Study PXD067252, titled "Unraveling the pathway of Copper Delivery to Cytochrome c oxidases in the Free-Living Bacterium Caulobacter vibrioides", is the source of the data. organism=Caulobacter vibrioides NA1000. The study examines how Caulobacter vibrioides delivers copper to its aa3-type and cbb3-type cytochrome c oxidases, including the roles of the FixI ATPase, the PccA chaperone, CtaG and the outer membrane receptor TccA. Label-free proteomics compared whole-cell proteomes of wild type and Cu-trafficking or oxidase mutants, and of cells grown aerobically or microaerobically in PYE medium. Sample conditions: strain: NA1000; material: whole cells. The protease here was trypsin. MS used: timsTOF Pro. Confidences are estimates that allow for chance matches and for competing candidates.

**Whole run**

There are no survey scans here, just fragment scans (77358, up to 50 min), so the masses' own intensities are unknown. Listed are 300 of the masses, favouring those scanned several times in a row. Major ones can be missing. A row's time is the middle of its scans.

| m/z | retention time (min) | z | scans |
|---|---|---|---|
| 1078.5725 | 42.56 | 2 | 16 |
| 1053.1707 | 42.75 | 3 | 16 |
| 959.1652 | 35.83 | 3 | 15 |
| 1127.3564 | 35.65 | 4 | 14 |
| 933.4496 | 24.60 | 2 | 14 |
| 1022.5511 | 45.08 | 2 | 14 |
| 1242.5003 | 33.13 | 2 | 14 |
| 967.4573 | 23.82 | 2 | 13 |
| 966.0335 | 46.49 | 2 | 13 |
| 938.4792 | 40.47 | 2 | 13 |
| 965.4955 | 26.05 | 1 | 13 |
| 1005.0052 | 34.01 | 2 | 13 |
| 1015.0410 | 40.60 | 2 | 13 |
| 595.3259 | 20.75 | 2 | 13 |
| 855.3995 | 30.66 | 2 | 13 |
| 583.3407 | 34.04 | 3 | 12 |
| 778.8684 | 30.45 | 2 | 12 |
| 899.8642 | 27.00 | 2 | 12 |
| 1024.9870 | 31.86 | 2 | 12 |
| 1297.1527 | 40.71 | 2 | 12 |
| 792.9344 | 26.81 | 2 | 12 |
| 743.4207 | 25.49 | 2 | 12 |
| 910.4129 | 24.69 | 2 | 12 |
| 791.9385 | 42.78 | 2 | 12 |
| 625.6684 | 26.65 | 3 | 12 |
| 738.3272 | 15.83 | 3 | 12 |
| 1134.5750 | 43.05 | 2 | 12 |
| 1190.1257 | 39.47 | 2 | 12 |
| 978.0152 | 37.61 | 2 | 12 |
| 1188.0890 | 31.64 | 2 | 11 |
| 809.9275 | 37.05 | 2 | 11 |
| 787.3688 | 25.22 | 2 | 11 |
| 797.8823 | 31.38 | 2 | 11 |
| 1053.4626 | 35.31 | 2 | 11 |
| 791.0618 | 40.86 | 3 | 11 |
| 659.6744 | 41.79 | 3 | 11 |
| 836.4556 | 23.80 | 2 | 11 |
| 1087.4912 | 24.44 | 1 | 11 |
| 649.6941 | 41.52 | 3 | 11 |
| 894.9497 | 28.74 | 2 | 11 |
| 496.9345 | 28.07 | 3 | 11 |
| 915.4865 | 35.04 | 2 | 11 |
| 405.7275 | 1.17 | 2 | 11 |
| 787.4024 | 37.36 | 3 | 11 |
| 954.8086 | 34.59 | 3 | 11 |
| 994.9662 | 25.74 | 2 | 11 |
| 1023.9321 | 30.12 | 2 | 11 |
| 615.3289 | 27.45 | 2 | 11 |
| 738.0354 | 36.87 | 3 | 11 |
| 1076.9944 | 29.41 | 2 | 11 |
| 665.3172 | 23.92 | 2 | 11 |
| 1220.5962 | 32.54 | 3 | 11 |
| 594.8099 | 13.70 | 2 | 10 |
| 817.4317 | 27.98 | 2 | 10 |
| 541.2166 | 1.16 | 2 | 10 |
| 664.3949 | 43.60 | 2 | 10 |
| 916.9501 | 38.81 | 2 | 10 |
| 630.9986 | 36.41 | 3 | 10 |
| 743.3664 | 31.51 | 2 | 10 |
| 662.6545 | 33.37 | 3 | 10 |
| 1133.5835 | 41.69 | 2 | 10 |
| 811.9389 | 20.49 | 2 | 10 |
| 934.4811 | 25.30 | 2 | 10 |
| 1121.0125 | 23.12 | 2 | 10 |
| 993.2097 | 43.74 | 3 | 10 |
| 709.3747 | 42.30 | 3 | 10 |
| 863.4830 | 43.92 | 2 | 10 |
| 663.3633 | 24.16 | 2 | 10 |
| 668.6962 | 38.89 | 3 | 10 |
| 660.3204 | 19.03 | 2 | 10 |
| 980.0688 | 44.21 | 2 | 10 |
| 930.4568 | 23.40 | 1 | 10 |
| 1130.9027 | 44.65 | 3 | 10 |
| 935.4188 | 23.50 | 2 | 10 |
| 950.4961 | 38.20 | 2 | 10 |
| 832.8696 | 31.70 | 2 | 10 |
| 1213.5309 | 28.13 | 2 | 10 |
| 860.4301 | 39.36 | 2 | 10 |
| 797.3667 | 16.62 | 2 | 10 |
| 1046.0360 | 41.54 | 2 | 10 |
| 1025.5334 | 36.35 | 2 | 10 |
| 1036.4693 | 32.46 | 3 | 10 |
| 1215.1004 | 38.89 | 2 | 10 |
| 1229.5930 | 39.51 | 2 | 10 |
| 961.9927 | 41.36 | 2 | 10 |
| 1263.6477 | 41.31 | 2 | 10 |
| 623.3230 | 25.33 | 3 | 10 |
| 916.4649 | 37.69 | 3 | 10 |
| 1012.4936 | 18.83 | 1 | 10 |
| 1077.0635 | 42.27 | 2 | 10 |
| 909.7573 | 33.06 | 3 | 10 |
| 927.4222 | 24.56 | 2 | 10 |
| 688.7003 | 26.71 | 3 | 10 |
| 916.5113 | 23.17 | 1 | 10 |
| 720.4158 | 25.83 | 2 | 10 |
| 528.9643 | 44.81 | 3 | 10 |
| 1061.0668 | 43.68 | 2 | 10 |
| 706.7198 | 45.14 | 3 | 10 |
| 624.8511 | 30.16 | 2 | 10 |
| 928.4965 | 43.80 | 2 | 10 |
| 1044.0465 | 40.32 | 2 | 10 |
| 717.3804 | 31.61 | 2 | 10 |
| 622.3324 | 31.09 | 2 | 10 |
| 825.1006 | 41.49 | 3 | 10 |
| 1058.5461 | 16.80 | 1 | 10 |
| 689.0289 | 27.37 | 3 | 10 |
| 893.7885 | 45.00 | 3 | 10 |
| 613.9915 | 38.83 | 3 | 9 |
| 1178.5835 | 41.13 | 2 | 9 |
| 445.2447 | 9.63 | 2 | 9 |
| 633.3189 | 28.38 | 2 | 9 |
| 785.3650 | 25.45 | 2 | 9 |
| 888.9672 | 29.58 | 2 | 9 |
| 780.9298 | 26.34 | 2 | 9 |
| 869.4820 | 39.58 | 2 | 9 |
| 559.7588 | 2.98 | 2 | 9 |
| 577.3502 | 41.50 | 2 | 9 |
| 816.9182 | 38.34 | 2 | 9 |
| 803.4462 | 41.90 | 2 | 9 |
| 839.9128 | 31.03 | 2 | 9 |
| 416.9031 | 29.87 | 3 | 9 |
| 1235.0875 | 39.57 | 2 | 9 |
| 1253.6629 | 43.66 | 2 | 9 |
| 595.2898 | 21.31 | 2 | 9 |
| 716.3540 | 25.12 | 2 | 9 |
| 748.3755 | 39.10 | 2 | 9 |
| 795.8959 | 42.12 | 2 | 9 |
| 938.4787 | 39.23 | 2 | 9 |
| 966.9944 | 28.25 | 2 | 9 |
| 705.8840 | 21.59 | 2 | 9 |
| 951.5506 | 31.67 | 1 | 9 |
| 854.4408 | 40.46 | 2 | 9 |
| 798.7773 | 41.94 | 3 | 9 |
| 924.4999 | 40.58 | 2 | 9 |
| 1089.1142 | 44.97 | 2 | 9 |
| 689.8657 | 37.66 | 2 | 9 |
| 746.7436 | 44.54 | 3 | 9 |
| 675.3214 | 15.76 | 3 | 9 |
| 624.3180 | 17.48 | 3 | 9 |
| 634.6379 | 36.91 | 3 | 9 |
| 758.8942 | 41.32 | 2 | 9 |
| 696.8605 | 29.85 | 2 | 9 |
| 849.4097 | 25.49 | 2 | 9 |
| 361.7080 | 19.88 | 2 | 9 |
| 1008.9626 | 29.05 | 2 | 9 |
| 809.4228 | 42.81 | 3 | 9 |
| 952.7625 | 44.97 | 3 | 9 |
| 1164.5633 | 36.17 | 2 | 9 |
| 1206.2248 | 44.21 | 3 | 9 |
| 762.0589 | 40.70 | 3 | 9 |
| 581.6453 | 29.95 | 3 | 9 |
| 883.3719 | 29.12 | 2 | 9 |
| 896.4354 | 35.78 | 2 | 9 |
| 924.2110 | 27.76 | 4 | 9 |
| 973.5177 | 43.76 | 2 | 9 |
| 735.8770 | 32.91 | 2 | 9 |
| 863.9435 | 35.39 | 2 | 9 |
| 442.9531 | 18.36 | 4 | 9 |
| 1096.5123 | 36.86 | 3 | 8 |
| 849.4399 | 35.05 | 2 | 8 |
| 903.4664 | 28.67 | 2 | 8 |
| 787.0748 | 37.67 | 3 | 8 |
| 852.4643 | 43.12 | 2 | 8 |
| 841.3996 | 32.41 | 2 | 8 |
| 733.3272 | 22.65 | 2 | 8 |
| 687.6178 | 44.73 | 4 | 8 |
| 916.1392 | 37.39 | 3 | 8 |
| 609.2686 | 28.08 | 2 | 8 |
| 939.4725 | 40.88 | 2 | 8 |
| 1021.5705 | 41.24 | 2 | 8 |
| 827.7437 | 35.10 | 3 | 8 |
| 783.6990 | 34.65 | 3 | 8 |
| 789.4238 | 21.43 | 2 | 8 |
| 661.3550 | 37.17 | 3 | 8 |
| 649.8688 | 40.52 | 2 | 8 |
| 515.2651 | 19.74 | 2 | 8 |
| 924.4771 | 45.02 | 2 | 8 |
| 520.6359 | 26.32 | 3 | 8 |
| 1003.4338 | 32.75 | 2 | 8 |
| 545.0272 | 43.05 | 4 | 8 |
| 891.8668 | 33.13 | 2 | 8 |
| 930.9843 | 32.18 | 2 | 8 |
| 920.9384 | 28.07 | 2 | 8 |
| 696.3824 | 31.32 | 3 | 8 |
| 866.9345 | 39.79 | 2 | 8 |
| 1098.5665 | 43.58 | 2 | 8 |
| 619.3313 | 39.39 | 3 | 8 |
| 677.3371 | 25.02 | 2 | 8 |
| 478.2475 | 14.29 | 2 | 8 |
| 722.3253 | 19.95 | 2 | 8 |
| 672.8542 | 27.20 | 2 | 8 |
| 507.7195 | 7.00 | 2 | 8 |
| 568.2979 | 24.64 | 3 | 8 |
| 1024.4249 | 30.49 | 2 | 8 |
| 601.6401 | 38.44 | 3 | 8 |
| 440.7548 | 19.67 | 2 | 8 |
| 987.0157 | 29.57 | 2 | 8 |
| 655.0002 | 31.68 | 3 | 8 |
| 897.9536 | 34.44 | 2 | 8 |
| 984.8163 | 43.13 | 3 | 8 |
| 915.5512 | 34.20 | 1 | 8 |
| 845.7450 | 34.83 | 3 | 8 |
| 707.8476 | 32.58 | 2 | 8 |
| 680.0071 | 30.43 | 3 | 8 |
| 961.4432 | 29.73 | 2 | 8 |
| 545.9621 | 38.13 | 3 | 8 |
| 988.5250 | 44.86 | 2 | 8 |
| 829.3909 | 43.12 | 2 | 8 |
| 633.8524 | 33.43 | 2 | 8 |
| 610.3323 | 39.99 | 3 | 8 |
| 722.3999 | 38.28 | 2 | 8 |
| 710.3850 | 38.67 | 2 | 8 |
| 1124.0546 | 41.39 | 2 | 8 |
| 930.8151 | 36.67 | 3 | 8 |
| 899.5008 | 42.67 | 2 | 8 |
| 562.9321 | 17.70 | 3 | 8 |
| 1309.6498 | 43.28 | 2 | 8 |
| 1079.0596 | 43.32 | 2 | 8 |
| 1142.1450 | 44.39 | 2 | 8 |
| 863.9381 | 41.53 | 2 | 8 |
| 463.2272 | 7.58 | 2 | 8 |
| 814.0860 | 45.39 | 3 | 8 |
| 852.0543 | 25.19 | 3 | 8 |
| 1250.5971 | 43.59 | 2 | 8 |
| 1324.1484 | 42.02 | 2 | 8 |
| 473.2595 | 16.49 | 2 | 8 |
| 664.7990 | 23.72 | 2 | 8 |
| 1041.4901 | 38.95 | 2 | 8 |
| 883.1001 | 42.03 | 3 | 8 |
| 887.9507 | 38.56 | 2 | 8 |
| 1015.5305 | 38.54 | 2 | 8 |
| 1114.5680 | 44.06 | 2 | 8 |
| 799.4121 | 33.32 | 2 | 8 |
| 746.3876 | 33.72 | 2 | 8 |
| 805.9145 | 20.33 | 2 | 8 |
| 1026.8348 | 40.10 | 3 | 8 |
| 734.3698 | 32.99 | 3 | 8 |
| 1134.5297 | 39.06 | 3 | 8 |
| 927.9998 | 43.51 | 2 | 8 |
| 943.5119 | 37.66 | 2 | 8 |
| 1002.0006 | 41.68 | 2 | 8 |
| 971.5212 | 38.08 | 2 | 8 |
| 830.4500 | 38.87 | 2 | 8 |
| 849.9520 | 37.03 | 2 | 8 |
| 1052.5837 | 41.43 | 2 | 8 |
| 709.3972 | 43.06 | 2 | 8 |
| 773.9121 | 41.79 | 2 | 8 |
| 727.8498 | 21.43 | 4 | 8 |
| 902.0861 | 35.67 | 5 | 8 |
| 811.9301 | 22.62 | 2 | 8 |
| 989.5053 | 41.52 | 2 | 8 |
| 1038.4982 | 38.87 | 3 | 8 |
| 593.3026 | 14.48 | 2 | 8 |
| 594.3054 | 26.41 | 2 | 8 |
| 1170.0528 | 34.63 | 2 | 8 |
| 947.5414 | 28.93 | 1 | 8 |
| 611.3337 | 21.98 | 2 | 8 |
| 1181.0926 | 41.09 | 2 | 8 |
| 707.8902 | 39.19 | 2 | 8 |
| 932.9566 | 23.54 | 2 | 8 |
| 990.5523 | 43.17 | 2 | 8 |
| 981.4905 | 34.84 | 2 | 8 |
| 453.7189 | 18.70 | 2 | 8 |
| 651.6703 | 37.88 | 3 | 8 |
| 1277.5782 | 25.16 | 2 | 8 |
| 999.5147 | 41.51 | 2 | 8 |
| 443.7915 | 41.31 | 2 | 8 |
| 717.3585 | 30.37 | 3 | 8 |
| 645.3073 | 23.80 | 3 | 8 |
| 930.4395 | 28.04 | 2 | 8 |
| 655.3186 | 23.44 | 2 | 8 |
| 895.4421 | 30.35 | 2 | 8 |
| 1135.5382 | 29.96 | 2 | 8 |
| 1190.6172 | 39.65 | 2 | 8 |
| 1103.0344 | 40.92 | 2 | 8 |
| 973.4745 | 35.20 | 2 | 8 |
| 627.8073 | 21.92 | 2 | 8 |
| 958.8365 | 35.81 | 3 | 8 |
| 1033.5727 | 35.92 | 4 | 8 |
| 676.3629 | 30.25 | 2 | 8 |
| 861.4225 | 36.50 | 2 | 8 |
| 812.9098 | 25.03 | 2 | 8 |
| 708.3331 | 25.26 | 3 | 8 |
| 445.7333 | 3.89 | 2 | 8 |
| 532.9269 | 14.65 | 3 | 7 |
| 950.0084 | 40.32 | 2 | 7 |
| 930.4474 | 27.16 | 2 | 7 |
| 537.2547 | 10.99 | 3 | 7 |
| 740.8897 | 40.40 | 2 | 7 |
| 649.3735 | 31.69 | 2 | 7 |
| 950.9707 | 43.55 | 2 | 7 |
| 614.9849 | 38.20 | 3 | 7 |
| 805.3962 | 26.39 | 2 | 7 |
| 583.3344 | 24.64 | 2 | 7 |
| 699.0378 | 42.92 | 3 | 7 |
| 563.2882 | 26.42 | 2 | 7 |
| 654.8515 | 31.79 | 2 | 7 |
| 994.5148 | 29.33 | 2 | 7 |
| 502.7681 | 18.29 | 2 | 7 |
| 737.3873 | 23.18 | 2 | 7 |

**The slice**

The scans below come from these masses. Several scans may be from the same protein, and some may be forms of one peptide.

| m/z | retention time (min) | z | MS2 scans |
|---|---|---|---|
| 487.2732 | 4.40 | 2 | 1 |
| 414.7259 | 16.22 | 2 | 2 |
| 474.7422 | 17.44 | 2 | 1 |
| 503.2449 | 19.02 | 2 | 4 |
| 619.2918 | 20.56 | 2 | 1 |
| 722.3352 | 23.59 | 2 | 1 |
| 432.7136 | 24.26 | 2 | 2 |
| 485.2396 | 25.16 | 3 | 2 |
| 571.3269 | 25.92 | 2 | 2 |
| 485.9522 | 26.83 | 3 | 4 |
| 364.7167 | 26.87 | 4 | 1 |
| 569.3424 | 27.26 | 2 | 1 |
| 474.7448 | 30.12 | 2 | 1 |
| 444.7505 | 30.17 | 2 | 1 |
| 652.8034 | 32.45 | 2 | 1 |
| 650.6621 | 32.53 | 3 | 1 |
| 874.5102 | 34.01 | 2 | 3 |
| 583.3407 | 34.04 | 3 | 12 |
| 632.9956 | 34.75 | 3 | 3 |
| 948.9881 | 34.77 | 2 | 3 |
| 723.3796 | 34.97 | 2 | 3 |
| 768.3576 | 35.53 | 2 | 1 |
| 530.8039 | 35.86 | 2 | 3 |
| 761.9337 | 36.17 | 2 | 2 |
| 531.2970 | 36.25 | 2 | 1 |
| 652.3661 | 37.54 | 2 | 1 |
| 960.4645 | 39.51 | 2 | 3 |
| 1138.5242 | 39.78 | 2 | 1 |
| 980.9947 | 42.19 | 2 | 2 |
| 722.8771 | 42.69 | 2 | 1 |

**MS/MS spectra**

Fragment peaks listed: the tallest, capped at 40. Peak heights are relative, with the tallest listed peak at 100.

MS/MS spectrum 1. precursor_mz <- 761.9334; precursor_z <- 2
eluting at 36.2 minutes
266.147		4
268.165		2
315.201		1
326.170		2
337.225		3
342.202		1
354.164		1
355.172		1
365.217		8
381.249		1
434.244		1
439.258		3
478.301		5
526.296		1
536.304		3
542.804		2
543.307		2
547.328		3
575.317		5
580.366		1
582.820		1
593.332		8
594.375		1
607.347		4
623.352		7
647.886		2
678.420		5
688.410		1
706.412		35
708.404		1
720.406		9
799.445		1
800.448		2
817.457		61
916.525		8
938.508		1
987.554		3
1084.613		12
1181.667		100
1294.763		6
Top hit: IDLPPAVPPPPNAPK, 99%
Peak assignments: 266.147 = PPA internal | 268.165 = PAV internal | 315.201 = y3 | 326.170 = DLP internal | 342.202 = b3 | 365.217 = PPAV internal | 439.258 = b4 | 526.296 = y5 | 536.304 = b5 | 542.804 = y11^2 | 543.307 = y11^2 M+1 | 582.820 = y12-NH3^2 | 607.347 = b6 | 623.352 = y6 | 647.886 = y13^2 | 678.420 = a7 | 688.410 = b7-H2O | 706.412 = b7 | 720.406 = y7 | 817.457 = y8 | 916.525 = y9 | 987.554 = y10 | 1084.613 = y11 | 1181.667 = y12 | 1294.763 = y13

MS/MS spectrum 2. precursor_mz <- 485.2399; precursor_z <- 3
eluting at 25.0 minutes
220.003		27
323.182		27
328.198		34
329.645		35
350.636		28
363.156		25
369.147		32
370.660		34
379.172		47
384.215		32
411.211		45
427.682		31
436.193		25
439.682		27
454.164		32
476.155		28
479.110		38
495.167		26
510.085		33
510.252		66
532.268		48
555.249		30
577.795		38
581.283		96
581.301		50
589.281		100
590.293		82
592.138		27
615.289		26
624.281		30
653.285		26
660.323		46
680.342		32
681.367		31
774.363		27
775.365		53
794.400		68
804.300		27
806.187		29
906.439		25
Top hit: AVMHAAVNAGWNGR, 90%
Peak assignments: 379.172 = y7-NH3^2 | 510.252 = b5 | 532.268 = y4 | 581.283 = b6 | 589.281 = y5 | 660.323 = y6 | 680.342 = b7 | 774.363 = y7 | 794.400 = b8

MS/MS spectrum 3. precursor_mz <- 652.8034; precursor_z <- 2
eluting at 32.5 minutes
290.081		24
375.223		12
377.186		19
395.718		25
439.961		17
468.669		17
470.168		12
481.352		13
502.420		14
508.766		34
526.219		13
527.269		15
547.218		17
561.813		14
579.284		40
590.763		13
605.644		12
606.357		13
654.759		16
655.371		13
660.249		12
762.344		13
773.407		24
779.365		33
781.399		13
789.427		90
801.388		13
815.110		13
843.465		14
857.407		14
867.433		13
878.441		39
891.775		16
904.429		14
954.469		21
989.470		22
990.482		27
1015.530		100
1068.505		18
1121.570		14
Top hit: EC(+57.02)PEPLAGEFR, 90%
Peak assignments: 290.081 = b2 | 579.284 = y5 | 789.427 = y7 | 1015.530 = y9

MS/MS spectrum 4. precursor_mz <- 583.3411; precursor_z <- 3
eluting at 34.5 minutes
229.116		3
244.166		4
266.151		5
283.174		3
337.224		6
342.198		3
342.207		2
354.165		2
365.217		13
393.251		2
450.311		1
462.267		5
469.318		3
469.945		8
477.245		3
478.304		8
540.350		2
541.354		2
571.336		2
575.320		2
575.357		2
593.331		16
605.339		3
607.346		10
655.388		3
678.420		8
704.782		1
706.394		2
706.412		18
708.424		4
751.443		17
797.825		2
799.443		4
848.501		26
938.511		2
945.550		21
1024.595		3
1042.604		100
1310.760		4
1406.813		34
Against scan 1, the neutral mass is about 225.15 Da heavier. The peaks in common include scan 1's b3, b6 and b7. Shifted by that mass: that scan's y3 to 540.350 (y5 here), y5 to 751.443 (y7 here), y6 to 848.501 (y8 here), y7 to 945.550 (y9 here), y8 to 1042.604 (y10 here).
Top hit: IDLPPAVPPPPNAPKPK, 99%
Peak assignments: 229.116 = b2 | 244.166 = y2 | 266.151 = PPA internal | 342.207 = b3 | 365.217 = PPAV internal | 462.267 = PPAVP internal | 469.318 = y4 | 477.245 = PPPNA internal | 540.350 = y5 | 571.336 = y11^2 | 605.339 = PPNAPK internal | 607.346 = b6 | 655.388 = y13^2 | 678.420 = a7 | 706.412 = b7 | 751.443 = y7 | 848.501 = y8 | 945.550 = y9 | 1042.604 = y10 | 1406.813 = y14

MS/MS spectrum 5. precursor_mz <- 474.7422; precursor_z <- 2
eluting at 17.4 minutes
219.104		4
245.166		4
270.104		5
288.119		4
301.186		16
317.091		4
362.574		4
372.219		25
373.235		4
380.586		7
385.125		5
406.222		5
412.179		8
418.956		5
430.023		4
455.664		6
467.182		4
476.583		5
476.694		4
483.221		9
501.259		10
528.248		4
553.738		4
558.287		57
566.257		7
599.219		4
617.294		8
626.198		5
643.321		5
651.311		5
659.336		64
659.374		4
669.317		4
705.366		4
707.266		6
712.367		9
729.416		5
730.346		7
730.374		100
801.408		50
Top hit: FAATGQ(+0.98)AGPK, 99%
Peak assignments: 288.119 = TGQ(+0.98) internal | 301.186 = y3 | 372.219 = y4 | 501.259 = y5 | 558.287 = y6 | 659.336 = y7 | 712.367 = y8-H2O | 730.374 = y8 | 801.408 = y9

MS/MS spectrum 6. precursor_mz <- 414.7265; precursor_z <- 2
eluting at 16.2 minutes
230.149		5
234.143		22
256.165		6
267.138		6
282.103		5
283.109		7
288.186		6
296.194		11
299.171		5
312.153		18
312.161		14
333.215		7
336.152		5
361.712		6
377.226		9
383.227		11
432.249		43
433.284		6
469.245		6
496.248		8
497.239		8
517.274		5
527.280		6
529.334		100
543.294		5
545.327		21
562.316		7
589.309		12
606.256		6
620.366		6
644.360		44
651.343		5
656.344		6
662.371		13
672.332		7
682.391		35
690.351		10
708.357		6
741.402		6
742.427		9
Top hit: SPDPVVSK, 99%
Peak assignments: 234.143 = y2 | 256.165 = y5-H2O^2 | 296.194 = PVV internal | 312.153 = DPV internal | 333.215 = y3 | 383.227 = PVVS internal | 496.248 = b5 | 529.334 = y5 | 644.360 = y6 | 741.402 = y7

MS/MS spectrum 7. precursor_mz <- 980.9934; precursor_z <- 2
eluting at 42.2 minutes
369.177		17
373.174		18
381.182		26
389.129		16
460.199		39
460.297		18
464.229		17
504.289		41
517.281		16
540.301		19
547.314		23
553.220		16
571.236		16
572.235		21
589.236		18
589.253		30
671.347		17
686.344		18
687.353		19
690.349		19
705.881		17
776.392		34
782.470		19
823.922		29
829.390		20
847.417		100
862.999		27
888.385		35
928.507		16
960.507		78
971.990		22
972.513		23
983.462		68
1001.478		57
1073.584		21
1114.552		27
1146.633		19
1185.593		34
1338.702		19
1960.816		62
Top hit: LSDGSEIDALLASGQSLER, 90%
Peak assignments: 373.174 = b4 | 389.129 = DGSE internal | 460.199 = b5 | 571.236 = b6-H2O | 589.253 = b6 | 671.347 = y6-H2O | 776.392 = y7 | 847.417 = y8 | 888.385 = b9 | 960.507 = y9 | 971.990 = prec-H2O^2 | 983.462 = b10-H2O | 1001.478 = b10 | 1073.584 = y10 | 1114.552 = b11 | 1185.593 = b12

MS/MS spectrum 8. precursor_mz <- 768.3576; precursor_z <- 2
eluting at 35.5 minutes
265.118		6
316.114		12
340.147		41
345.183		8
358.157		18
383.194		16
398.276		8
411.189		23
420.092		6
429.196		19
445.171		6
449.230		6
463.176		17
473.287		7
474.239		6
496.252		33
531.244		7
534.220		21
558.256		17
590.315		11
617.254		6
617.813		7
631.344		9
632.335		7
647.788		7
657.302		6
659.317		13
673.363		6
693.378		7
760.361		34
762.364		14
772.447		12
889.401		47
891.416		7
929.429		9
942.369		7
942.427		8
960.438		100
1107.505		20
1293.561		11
Top hit: EIDAFAETYGYTR, 99%
Peak assignments: 265.118 = TY internal | 340.147 = b3-H2O | 358.157 = b3 | 411.189 = b4-H2O | 429.196 = b4 | 496.252 = y4 | 558.256 = b5-H2O | 659.317 = y5 | 760.361 = y6 | 889.401 = y7 | 942.427 = y8-H2O | 960.438 = y8 | 1107.505 = y9 | 1293.561 = y11

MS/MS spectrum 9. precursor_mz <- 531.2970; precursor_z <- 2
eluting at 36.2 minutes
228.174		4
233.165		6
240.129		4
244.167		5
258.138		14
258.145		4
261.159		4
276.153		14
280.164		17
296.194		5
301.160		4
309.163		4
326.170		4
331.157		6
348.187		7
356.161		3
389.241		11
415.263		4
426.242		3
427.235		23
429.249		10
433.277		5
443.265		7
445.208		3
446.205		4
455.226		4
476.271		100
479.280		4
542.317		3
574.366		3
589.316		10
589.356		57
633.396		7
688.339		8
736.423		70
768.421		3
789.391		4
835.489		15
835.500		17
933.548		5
Top hit: EPVFISIQ(+0.98)K, 99%
Peak assignments: 233.165 = FI-CO internal | 258.145 = y2-H2O | 261.159 = FI internal | 276.153 = y2 | 326.170 = b3 | 389.241 = y3 | 455.226 = b4-H2O | 476.271 = y4 | 589.356 = y5 | 736.423 = y6 | 768.421 = b7-H2O | 835.489 = y7

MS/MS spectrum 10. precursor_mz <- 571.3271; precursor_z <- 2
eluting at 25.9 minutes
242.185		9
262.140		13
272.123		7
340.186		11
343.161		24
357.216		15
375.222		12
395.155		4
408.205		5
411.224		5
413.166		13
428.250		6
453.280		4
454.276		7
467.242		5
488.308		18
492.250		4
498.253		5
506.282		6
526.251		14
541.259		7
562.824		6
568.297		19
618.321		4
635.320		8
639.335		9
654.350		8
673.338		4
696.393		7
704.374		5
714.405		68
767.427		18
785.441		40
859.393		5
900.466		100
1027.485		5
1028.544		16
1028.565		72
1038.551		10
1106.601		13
Top hit: LKDAPEILDK, 99%
Peak assignments: 242.185 = b2 | 262.140 = y2 | 340.186 = b3-NH3 | 357.216 = b3 | 375.222 = y3 | 411.224 = b4-NH3 | 413.166 = DAPE internal | 428.250 = b4 | 488.308 = y4 | 568.297 = PEILD internal | 654.350 = b6 | 696.393 = y6-H2O | 714.405 = y6 | 767.427 = b7 | 785.441 = y7 | 900.466 = y8 | 1028.565 = y9

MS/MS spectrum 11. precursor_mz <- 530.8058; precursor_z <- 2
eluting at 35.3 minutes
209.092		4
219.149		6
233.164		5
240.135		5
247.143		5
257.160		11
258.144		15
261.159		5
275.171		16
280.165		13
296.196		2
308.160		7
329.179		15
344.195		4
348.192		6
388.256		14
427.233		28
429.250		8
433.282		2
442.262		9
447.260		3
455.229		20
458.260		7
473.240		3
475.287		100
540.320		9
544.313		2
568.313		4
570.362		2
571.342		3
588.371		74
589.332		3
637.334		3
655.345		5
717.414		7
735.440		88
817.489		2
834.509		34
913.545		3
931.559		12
Relative to scan 9, the neutral mass is about 0.98 Da lighter. Moved by the same mass: scan 9's y2 to 275.171, y3 to 388.256, y4 to 475.287, y5 to 588.371, y6 to 735.440.
Top hit: EPVFISIQK, 99%
Peak assignments: 209.092 = b2-H2O | 219.149 = VF-CO internal | 233.164 = FI-CO internal | 247.143 = VF internal | 257.160 = y2-H2O | 258.144 = y2-NH3 | 261.159 = FI internal | 275.171 = y2 | 308.160 = b3-H2O | 329.179 = SIQ internal | 344.195 = PVF internal | 348.192 = FIS internal | 388.256 = y3 | 447.260 = VFIS internal | 455.229 = b4-H2O | 458.260 = y4-NH3 | 473.240 = b4 | 475.287 = y4 | 544.313 = PVFIS internal | 568.313 = b5-H2O | 570.362 = y5-H2O | 571.342 = y5-NH3 | 588.371 = y5 | 655.345 = b6-H2O | 735.440 = y6 | 817.489 = y7-NH3 | 834.509 = y7 | 913.545 = y8-H2O | 931.559 = y8

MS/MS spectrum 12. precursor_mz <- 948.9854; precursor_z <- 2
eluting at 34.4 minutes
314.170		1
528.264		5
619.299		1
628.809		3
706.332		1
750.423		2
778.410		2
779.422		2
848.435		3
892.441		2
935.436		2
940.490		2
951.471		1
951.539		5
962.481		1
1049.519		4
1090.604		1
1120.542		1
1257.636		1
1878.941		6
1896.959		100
Top hit: LAEVDLHAIQTSGNC(+57.02)IR, 90%
Peak assignments: 314.170 = b3 | 528.264 = b5 | 619.299 = y5 | 628.809 = y11^2 | 706.332 = y6 | 778.410 = b7 | 892.441 = y16^2 | 935.436 = y8 | 1090.604 = b10 | 1896.959 = prec

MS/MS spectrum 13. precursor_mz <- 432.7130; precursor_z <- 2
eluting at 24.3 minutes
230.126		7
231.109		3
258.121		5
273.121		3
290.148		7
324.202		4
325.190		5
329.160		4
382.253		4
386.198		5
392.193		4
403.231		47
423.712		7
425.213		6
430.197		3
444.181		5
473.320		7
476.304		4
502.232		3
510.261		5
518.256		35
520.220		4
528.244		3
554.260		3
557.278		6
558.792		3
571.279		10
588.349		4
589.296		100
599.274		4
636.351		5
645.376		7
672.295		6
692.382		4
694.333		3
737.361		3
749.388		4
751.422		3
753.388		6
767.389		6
Top hit: QFADLDR, 99%
Peak assignments: 258.121 = b2-H2O | 273.121 = y2-NH3 | 290.148 = y2 | 329.160 = b3-H2O | 386.198 = y3-NH3 | 403.231 = y3 | 423.712 = prec-H2O^2 | 444.181 = b4-H2O | 518.256 = y4 | 557.278 = b5-H2O | 571.279 = y5-H2O | 589.296 = y5 | 672.295 = b6-H2O

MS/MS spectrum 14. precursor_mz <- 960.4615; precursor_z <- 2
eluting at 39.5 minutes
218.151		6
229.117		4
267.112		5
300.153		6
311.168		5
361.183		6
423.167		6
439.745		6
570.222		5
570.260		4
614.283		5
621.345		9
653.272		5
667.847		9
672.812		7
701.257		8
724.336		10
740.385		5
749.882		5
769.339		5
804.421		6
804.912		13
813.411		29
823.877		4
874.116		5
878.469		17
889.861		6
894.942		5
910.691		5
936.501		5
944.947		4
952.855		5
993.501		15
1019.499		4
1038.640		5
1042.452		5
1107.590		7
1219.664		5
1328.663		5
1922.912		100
Top hit: MYQYDLIDKEFLADR, 99%
Peak assignments: 267.112 = a2 | 300.153 = LAD internal | 361.183 = y3 | 423.167 = b3 | 439.745 = y7^2 | 570.222 = YQYD internal | 667.847 = y11^2 | 701.257 = b5 | 740.385 = y12-H2O^2 | 813.411 = y13^2 | 878.469 = y7 | 894.942 = y14^2 | 993.501 = y8 | 1042.452 = b8 | 1219.664 = y10

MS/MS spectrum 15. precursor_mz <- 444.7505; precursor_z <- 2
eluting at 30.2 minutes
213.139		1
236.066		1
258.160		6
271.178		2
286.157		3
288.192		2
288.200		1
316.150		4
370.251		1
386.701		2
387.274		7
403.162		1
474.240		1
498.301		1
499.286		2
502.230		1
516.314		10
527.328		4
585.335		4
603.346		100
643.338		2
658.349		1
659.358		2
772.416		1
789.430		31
Top hit: VWSEVIR, 99%
Peak assignments: 258.160 = a2 | 271.178 = y2-NH3 | 286.157 = b2 | 288.200 = y2 | 316.150 = SEV internal | 370.251 = y3-NH3 | 386.701 = y6-NH3^2 | 387.274 = y3 | 403.162 = WSE internal | 498.301 = y4-H2O | 499.286 = y4-NH3 | 502.230 = b4 | 516.314 = y4 | 585.335 = y5-H2O | 603.346 = y5 | 789.430 = y6

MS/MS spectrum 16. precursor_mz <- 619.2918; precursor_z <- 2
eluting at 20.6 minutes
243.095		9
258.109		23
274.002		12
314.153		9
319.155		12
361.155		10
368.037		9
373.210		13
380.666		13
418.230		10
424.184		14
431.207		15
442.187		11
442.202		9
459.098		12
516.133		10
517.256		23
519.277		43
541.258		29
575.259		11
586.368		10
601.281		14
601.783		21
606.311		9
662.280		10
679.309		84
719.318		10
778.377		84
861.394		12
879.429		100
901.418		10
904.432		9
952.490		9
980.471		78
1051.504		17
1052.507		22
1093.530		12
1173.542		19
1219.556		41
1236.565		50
Top hit: no confident match

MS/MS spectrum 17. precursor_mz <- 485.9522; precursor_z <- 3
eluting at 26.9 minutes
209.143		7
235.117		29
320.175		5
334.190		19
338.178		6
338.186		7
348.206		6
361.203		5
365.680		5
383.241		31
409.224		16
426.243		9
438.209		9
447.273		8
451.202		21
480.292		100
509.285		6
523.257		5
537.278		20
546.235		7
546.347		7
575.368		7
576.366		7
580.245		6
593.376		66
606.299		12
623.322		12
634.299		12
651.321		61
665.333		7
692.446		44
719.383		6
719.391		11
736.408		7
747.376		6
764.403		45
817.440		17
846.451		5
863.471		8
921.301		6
Top hit: VTHAQNLVLPHVK, 99%
Peak assignments: 235.117 = PH internal | 320.175 = b3-H2O | 334.190 = PHV internal | 338.178 = b3 | 383.241 = y3 | 409.224 = b4 | 438.209 = THAQ internal | 447.273 = VLPH internal | 451.202 = HAQN internal | 480.292 = y4 | 509.285 = a5 | 537.278 = b5 | 593.376 = y5 | 623.322 = a6 | 634.299 = b6-NH3 | 651.321 = b6 | 692.446 = y6 | 736.408 = a7 | 747.376 = b7-NH3 | 764.403 = b7 | 846.451 = b8-NH3 | 863.471 = b8

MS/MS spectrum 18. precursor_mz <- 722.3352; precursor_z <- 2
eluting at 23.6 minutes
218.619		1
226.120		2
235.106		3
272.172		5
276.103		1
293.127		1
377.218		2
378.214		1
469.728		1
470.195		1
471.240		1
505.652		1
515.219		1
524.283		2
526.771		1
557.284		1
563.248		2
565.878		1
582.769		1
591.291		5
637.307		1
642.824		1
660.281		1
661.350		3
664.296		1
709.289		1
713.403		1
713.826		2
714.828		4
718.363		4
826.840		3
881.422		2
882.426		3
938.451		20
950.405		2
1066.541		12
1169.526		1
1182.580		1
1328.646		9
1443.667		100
Top hit: DFDKGYGHFTTR, 99%
Peak assignments: 235.106 = a2 | 377.218 = y3 | 469.728 = y8^2 | 524.283 = y4 | 563.248 = b5 | 582.769 = y10-NH3^2 | 591.291 = y10^2 | 661.350 = y5 | 709.289 = b6-NH3 | 713.826 = prec-NH3^2 | 718.363 = y6 | 881.422 = y7 | 938.451 = y8 | 1066.541 = y9 | 1328.646 = y11 | 1443.667 = prec

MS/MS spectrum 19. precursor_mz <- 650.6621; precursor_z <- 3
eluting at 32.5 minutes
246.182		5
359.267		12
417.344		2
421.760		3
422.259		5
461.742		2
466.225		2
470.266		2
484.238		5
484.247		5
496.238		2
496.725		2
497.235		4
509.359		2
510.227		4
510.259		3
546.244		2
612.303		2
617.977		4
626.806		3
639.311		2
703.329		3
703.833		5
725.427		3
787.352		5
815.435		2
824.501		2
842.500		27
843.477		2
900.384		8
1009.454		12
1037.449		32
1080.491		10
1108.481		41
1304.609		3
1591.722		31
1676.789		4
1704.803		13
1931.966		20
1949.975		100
Top hit: EWERPSDHAPVTADLKV, 90%
Peak assignments: 246.182 = y2 | 359.267 = y3 | 421.760 = y8^2 | 484.238 = PVTAD internal | 510.227 = b8-H2O^2 | 703.329 = b12^2 | 703.833 = b12^2 M+1 | 787.352 = b14-H2O^2 | 824.501 = y8-H2O | 842.500 = y8 | 900.384 = b7 | 1009.454 = a8 | 1037.449 = b8 | 1080.491 = a9 | 1108.481 = b9 | 1304.609 = b11 | 1591.722 = b14 | 1704.803 = b15 | 1949.975 = prec

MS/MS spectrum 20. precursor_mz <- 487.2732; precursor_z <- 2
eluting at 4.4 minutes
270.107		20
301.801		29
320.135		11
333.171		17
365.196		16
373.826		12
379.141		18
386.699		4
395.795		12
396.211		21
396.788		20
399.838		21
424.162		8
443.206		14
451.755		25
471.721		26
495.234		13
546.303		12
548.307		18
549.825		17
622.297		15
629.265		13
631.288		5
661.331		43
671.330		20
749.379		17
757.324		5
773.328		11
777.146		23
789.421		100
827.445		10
Top hit: ALKDQDRK, 99%
Peak assignments: 386.699 = y6-NH3^2 | 451.755 = y7^2 | 546.303 = y4 | 661.331 = y5 | 671.330 = b6 | 789.421 = y6 | 827.445 = b7

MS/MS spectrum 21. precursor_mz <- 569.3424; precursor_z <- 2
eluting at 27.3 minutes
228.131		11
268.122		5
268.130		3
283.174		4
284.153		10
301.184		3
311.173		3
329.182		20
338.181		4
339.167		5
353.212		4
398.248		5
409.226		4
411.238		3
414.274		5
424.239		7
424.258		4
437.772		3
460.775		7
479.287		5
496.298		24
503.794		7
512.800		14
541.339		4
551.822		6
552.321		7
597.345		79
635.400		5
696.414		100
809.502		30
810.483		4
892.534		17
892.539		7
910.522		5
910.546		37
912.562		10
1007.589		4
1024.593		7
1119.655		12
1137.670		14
Top hit: INTLVTHALR, 99%
Peak assignments: 228.131 = b2 | 301.184 = a3 | 311.173 = b3-H2O | 329.182 = b3 | 338.181 = VTH internal | 424.258 = b4-H2O | 496.298 = y4 | 503.794 = y9-H2O^2 | 512.800 = y9^2 | 541.339 = b5 | 597.345 = y5 | 696.414 = y6 | 809.502 = y7 | 892.539 = y8-H2O | 910.546 = y8 | 1024.593 = y9 | 1137.670 = prec

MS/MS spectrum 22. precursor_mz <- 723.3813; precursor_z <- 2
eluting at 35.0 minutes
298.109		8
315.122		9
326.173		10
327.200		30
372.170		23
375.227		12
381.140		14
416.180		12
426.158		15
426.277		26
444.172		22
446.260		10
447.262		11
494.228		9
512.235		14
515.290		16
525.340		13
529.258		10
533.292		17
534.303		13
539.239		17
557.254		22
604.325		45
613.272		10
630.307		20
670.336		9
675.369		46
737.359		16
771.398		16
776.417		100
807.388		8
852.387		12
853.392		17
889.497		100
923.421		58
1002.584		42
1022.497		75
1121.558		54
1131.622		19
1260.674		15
Top hit: GQEEIITAASADLK, 99%
Peak assignments: 375.227 = y3 | 416.180 = a4 | 426.158 = b4-H2O | 444.172 = b4 | 446.260 = y4 | 515.290 = y5-H2O | 529.258 = a5 | 533.292 = y5 | 539.239 = b5-H2O | 557.254 = b5 | 604.325 = y6 | 670.336 = b6 | 675.369 = y7 | 771.398 = b7 | 776.417 = y8 | 889.497 = y9 | 1002.584 = y10 | 1131.622 = y11 | 1260.674 = y12

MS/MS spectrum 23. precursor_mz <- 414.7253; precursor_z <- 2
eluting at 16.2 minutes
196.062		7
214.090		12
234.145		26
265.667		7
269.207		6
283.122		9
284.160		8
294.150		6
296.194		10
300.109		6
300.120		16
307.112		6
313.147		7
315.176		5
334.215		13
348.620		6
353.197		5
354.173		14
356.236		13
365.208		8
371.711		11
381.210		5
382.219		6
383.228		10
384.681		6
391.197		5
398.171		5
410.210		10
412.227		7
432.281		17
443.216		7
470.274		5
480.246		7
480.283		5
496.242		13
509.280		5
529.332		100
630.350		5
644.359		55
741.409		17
Same precursor as scan 6 and at about the same time. Recurring here: that scan's b5, y2, y5, y6 and y7.
Top hit: SPDPVVSK, 99%
Peak assignments: 234.145 = y2 | 296.194 = PVV internal | 300.120 = b3 | 383.228 = PVVS internal | 432.281 = y4 | 496.242 = b5 | 529.332 = y5 | 644.359 = y6 | 741.409 = y7

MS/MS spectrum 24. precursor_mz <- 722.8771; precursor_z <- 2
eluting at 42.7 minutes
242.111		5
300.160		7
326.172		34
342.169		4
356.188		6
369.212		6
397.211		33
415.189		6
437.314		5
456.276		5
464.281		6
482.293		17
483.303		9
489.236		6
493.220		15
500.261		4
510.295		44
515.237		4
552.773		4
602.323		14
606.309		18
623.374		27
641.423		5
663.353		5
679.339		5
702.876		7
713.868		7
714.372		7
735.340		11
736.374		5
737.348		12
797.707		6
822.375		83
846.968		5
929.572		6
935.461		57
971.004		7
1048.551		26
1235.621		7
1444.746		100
Top hit: PLDALLSEISAC(+57.02)R, 99%
Peak assignments: 326.172 = b3 | 369.212 = a4 | 397.211 = b4 | 493.220 = y4 | 510.295 = b5 | 606.309 = y5 | 623.374 = b6 | 713.868 = prec-H2O^2 | 714.372 = prec-NH3^2 | 735.340 = y6 | 822.375 = y7 | 935.461 = y8 | 1048.551 = y9 | 1444.746 = prec

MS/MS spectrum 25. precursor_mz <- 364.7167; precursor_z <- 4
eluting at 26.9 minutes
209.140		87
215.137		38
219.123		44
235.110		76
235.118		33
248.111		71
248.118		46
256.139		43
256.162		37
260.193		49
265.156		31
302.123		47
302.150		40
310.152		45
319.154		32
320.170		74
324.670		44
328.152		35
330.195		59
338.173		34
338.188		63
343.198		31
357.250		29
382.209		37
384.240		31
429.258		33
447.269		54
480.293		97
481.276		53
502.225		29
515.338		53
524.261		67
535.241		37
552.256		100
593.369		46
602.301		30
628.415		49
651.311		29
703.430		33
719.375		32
The same neutral mass as scan 17, in a different charge state and at about the same time. Recurring here: scan 17's b3, b6, y4 and y5.
Top hit: VTHAQNLVLPHVK, 90%
Peak assignments: 320.170 = b3-H2O | 338.188 = b3 | 480.293 = y4 | 593.369 = y5 | 651.311 = b6

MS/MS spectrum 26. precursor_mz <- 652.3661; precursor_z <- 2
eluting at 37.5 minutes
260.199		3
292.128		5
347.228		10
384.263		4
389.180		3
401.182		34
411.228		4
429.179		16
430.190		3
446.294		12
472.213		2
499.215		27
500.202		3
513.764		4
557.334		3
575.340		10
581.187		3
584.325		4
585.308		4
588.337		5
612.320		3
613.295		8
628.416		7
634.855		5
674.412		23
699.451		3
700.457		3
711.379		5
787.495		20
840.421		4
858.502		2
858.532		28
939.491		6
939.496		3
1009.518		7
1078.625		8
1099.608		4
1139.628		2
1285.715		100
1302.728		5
Top hit: QPGYAIVEVSLK, 99%
Peak assignments: 260.199 = y2 | 292.128 = GYA internal | 347.228 = y3 | 389.180 = PGYA internal | 429.179 = b4-NH3 | 446.294 = y4 | 557.334 = y5-H2O | 575.340 = y5 | 588.337 = y11^2 | 612.320 = b6-H2O | 613.295 = b6-NH3 | 674.412 = y6 | 711.379 = b7-H2O | 787.495 = y7 | 840.421 = b8-H2O | 858.532 = y8 | 939.496 = b9-H2O | 1078.625 = y10 | 1139.628 = b11-H2O

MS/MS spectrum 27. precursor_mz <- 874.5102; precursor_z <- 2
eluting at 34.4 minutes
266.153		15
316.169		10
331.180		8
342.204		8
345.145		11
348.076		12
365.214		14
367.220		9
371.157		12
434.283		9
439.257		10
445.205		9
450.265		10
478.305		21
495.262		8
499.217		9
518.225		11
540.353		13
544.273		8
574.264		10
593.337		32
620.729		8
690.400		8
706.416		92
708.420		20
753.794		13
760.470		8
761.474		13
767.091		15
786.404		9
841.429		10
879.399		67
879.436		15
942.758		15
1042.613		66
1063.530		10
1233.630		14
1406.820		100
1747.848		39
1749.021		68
Same neutral mass as scan 4, in a different charge state and at about the same time. Shared peaks include that scan's b3, b7, y5, y10 and y14.
Top hit: IDLPPAVPPPPNAPKPK, 90%
Peak assignments: 266.153 = PPA internal | 342.204 = b3 | 439.257 = b4 | 540.353 = y5 | 706.416 = b7 | 1042.613 = y10 | 1406.820 = y14

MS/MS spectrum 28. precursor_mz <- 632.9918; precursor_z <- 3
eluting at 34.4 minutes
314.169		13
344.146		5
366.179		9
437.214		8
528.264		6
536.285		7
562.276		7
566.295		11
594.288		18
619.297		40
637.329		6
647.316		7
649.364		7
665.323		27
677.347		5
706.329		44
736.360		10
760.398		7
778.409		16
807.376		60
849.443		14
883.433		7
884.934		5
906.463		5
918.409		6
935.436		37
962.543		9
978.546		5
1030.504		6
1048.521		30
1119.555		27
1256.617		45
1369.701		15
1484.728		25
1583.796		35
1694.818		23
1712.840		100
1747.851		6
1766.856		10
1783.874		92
The same neutral mass as scan 12, in a different charge state and at about the same time. Shared peaks include scan 12's b3, b5, b7, y5, y6 and y8.
Top hit: LAEVDLHAIQTSGNC(+57.02)IR, 99%
Peak assignments: 314.169 = b3 | 344.146 = EVD internal | 366.179 = DLH internal | 437.214 = DLHA internal | 528.264 = b5 | 562.276 = y4 | 619.297 = y5 | 706.329 = y6 | 760.398 = b7-H2O | 778.409 = b7 | 807.376 = y7 | 849.443 = b8 | 883.433 = y16-H2O^2 | 918.409 = y8-NH3 | 935.436 = y8 | 1030.504 = y9-H2O | 1048.521 = y9 | 1119.555 = y10 | 1256.617 = y11 | 1369.701 = y12 | 1484.728 = y13 | 1583.796 = y14 | 1694.818 = y15-H2O | 1712.840 = y15 | 1766.856 = y16-NH3 | 1783.874 = y16

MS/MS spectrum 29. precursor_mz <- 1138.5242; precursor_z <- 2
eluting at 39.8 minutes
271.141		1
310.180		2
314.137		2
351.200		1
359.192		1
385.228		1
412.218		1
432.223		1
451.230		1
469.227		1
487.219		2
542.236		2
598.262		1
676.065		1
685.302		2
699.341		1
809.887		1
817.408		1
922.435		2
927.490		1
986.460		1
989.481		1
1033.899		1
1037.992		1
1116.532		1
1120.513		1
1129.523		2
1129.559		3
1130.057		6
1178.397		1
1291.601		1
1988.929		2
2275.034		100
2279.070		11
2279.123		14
Top hit: ESAAQAGFTGEIQSLTSGC(+57.02)AYK, 90%
Peak assignments: 310.180 = y2 | 487.219 = b5 | 598.262 = y5 | 685.302 = y6 | 986.460 = y9 | 1129.523 = prec-H2O^2 | 1988.929 = y19

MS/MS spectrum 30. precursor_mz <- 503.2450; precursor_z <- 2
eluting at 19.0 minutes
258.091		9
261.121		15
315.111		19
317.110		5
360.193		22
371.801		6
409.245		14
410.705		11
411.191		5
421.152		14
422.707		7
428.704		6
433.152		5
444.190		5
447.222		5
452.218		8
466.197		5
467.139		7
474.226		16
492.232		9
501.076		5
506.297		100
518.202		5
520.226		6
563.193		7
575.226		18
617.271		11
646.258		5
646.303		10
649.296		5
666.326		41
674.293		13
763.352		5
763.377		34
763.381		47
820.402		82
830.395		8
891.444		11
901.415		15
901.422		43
Top hit: NAGPC(+57.02)PYVK, 99%
Peak assignments: 258.091 = PC(+57.02) internal | 261.121 = PY internal | 315.111 = GPC(+57.02) internal | 360.193 = PYV internal | 409.245 = y3 | 410.705 = y7^2 | 421.152 = C(+57.02)PY internal | 506.297 = y4 | 520.226 = C(+57.02)PYV internal | 617.271 = PC(+57.02)PYV internal | 649.296 = y5-NH3 | 666.326 = y5 | 763.381 = y6 | 820.402 = y7 | 891.444 = y8

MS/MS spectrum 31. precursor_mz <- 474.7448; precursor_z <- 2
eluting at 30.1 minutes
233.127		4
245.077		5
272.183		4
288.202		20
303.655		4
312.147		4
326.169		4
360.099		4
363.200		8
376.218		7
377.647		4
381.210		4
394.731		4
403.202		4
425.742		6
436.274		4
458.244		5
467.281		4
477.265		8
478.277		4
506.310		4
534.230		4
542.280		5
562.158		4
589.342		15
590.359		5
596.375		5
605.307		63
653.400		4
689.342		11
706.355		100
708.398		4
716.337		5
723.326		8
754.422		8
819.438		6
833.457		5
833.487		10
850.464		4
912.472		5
Top hit: ELTMGELR, 99%
Peak assignments: 288.202 = y2 | 326.169 = b3-H2O | 403.202 = LTMG internal | 605.307 = y5 | 689.342 = y6-NH3 | 706.355 = y6 | 819.438 = y7

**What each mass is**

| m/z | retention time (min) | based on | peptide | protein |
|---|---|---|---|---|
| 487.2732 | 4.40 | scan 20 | ALKDQDRK | cpaG |
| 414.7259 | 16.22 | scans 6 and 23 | SPDPVVSK | YjgP/YjgQ family membrane permease (A0A0H3C6S8) |
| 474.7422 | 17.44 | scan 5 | FAATGQ(+0.98)AGPK | ExbD-family protein (A0A0H3C4A4) |
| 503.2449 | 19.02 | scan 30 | NAGPC(+57.02)PYVK | Tat pathway signal sequence domain protein (A0A0H3ID02) |
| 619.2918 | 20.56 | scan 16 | unknown | - |
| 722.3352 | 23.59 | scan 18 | DFDKGYGHFTTR | cysI |
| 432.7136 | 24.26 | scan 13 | QFADLDR | cysI |
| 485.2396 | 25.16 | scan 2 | AVMHAAVNAGWNGR | YjgP/YjgQ family membrane permease (A0A0H3C6S8) |
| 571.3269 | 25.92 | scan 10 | LKDAPEILDK | cysI |
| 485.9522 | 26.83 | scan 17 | VTHAQNLVLPHVK | cysI |
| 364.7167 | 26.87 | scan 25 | VTHAQNLVLPHVK | cysI |
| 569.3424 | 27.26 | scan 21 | INTLVTHALR | YjgP/YjgQ family membrane permease (A0A0H3C6S8) |
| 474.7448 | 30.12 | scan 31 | ELTMGELR | YjgP/YjgQ family membrane permease (A0A0H3C6S8) |
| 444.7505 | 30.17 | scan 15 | VWSEVIR | cysI |
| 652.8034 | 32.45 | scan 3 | EC(+57.02)PEPLAGEFR | cpaG |
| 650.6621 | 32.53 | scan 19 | EWERPSDHAPVTADLKV | Exodeoxyribonuclease III (A0A0H3CG43) |
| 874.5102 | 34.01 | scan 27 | IDLPPAVPPPPNAPKPK | ExbD-family protein (A0A0H3C4A4) |
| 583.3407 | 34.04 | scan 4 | IDLPPAVPPPPNAPKPK | ExbD-family protein (A0A0H3C4A4) |
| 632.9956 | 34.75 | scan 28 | LAEVDLHAIQTSGNC(+57.02)IR | cysI |
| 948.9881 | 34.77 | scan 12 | LAEVDLHAIQTSGNC(+57.02)IR | cysI |
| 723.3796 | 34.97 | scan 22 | GQEEIITAASADLK | YjgP/YjgQ family membrane permease (A0A0H3C6S8) |
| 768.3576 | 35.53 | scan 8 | EIDAFAETYGYTR | HicB-family RNA-binding protein (A0A0H3CB85) |
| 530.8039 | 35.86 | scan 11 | EPVFISIQK | ExbD-family protein (A0A0H3C4A4) |
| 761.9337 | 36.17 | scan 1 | IDLPPAVPPPPNAPK | ExbD-family protein (A0A0H3C4A4) |
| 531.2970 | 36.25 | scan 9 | EPVFISIQ(+0.98)K | ExbD-family protein (A0A0H3C4A4) |
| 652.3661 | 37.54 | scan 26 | QPGYAIVEVSLK | cysI |
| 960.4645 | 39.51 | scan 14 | MYQYDLIDKEFLADR | cysI |
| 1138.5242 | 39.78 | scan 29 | ESAAQAGFTGEIQSLTSGC(+57.02)AYK | Tat pathway signal sequence domain protein (A0A0H3ID02) |
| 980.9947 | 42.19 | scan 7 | LSDGSEIDALLASGQSLER | YjgP/YjgQ family membrane permease (A0A0H3C6S8) |
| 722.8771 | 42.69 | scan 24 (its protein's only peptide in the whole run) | PLDALLSEISAC(+57.02)R | Uracil DNA glycosylase superfamily protein (A0A0H3C961) (rests on one peptide) |

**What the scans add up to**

- Scans 1, 4, 5, 9, 11 and 27: 4 peptides of ExbD-family protein (CCNA_00324, A0A0H3C4A4). These scans cover residues 53-78 and 102-111 of its 152 residues.
- Scans 2, 6, 7, 21, 22, 23 and 31: 6 peptides of YjgP/YjgQ family membrane permease (CCNA_01214, A0A0H3C6S8). These scans cover residues 90-108, 141-154, 192-205, 261-268, 273-280 and 386-395 of its 406 residues.
- Scans 3 and 20: 2 peptides of TadB-related pilus assembly protein CpaG (cpaG, A0A0H3CC65). These scans cover residues 67-74 and 181-191 of its 325 residues.
- Scans 10, 12, 13, 14, 15, 17, 18, 25, 26 and 28: 8 peptides of Sulfite reductase, beta subunit (cysI, A0A0H3C5T3). These scans cover residues 1-15, 77-88, 98-124, 144-150, 331-342, 373-385 and 438-444 of its 552 residues.
- Scans 29 and 30: 2 peptides of Tat pathway signal sequence domain protein (CCNA_03909, A0A0H3ID02). These scans cover residues 62-70 and 86-107 of its 240 residues.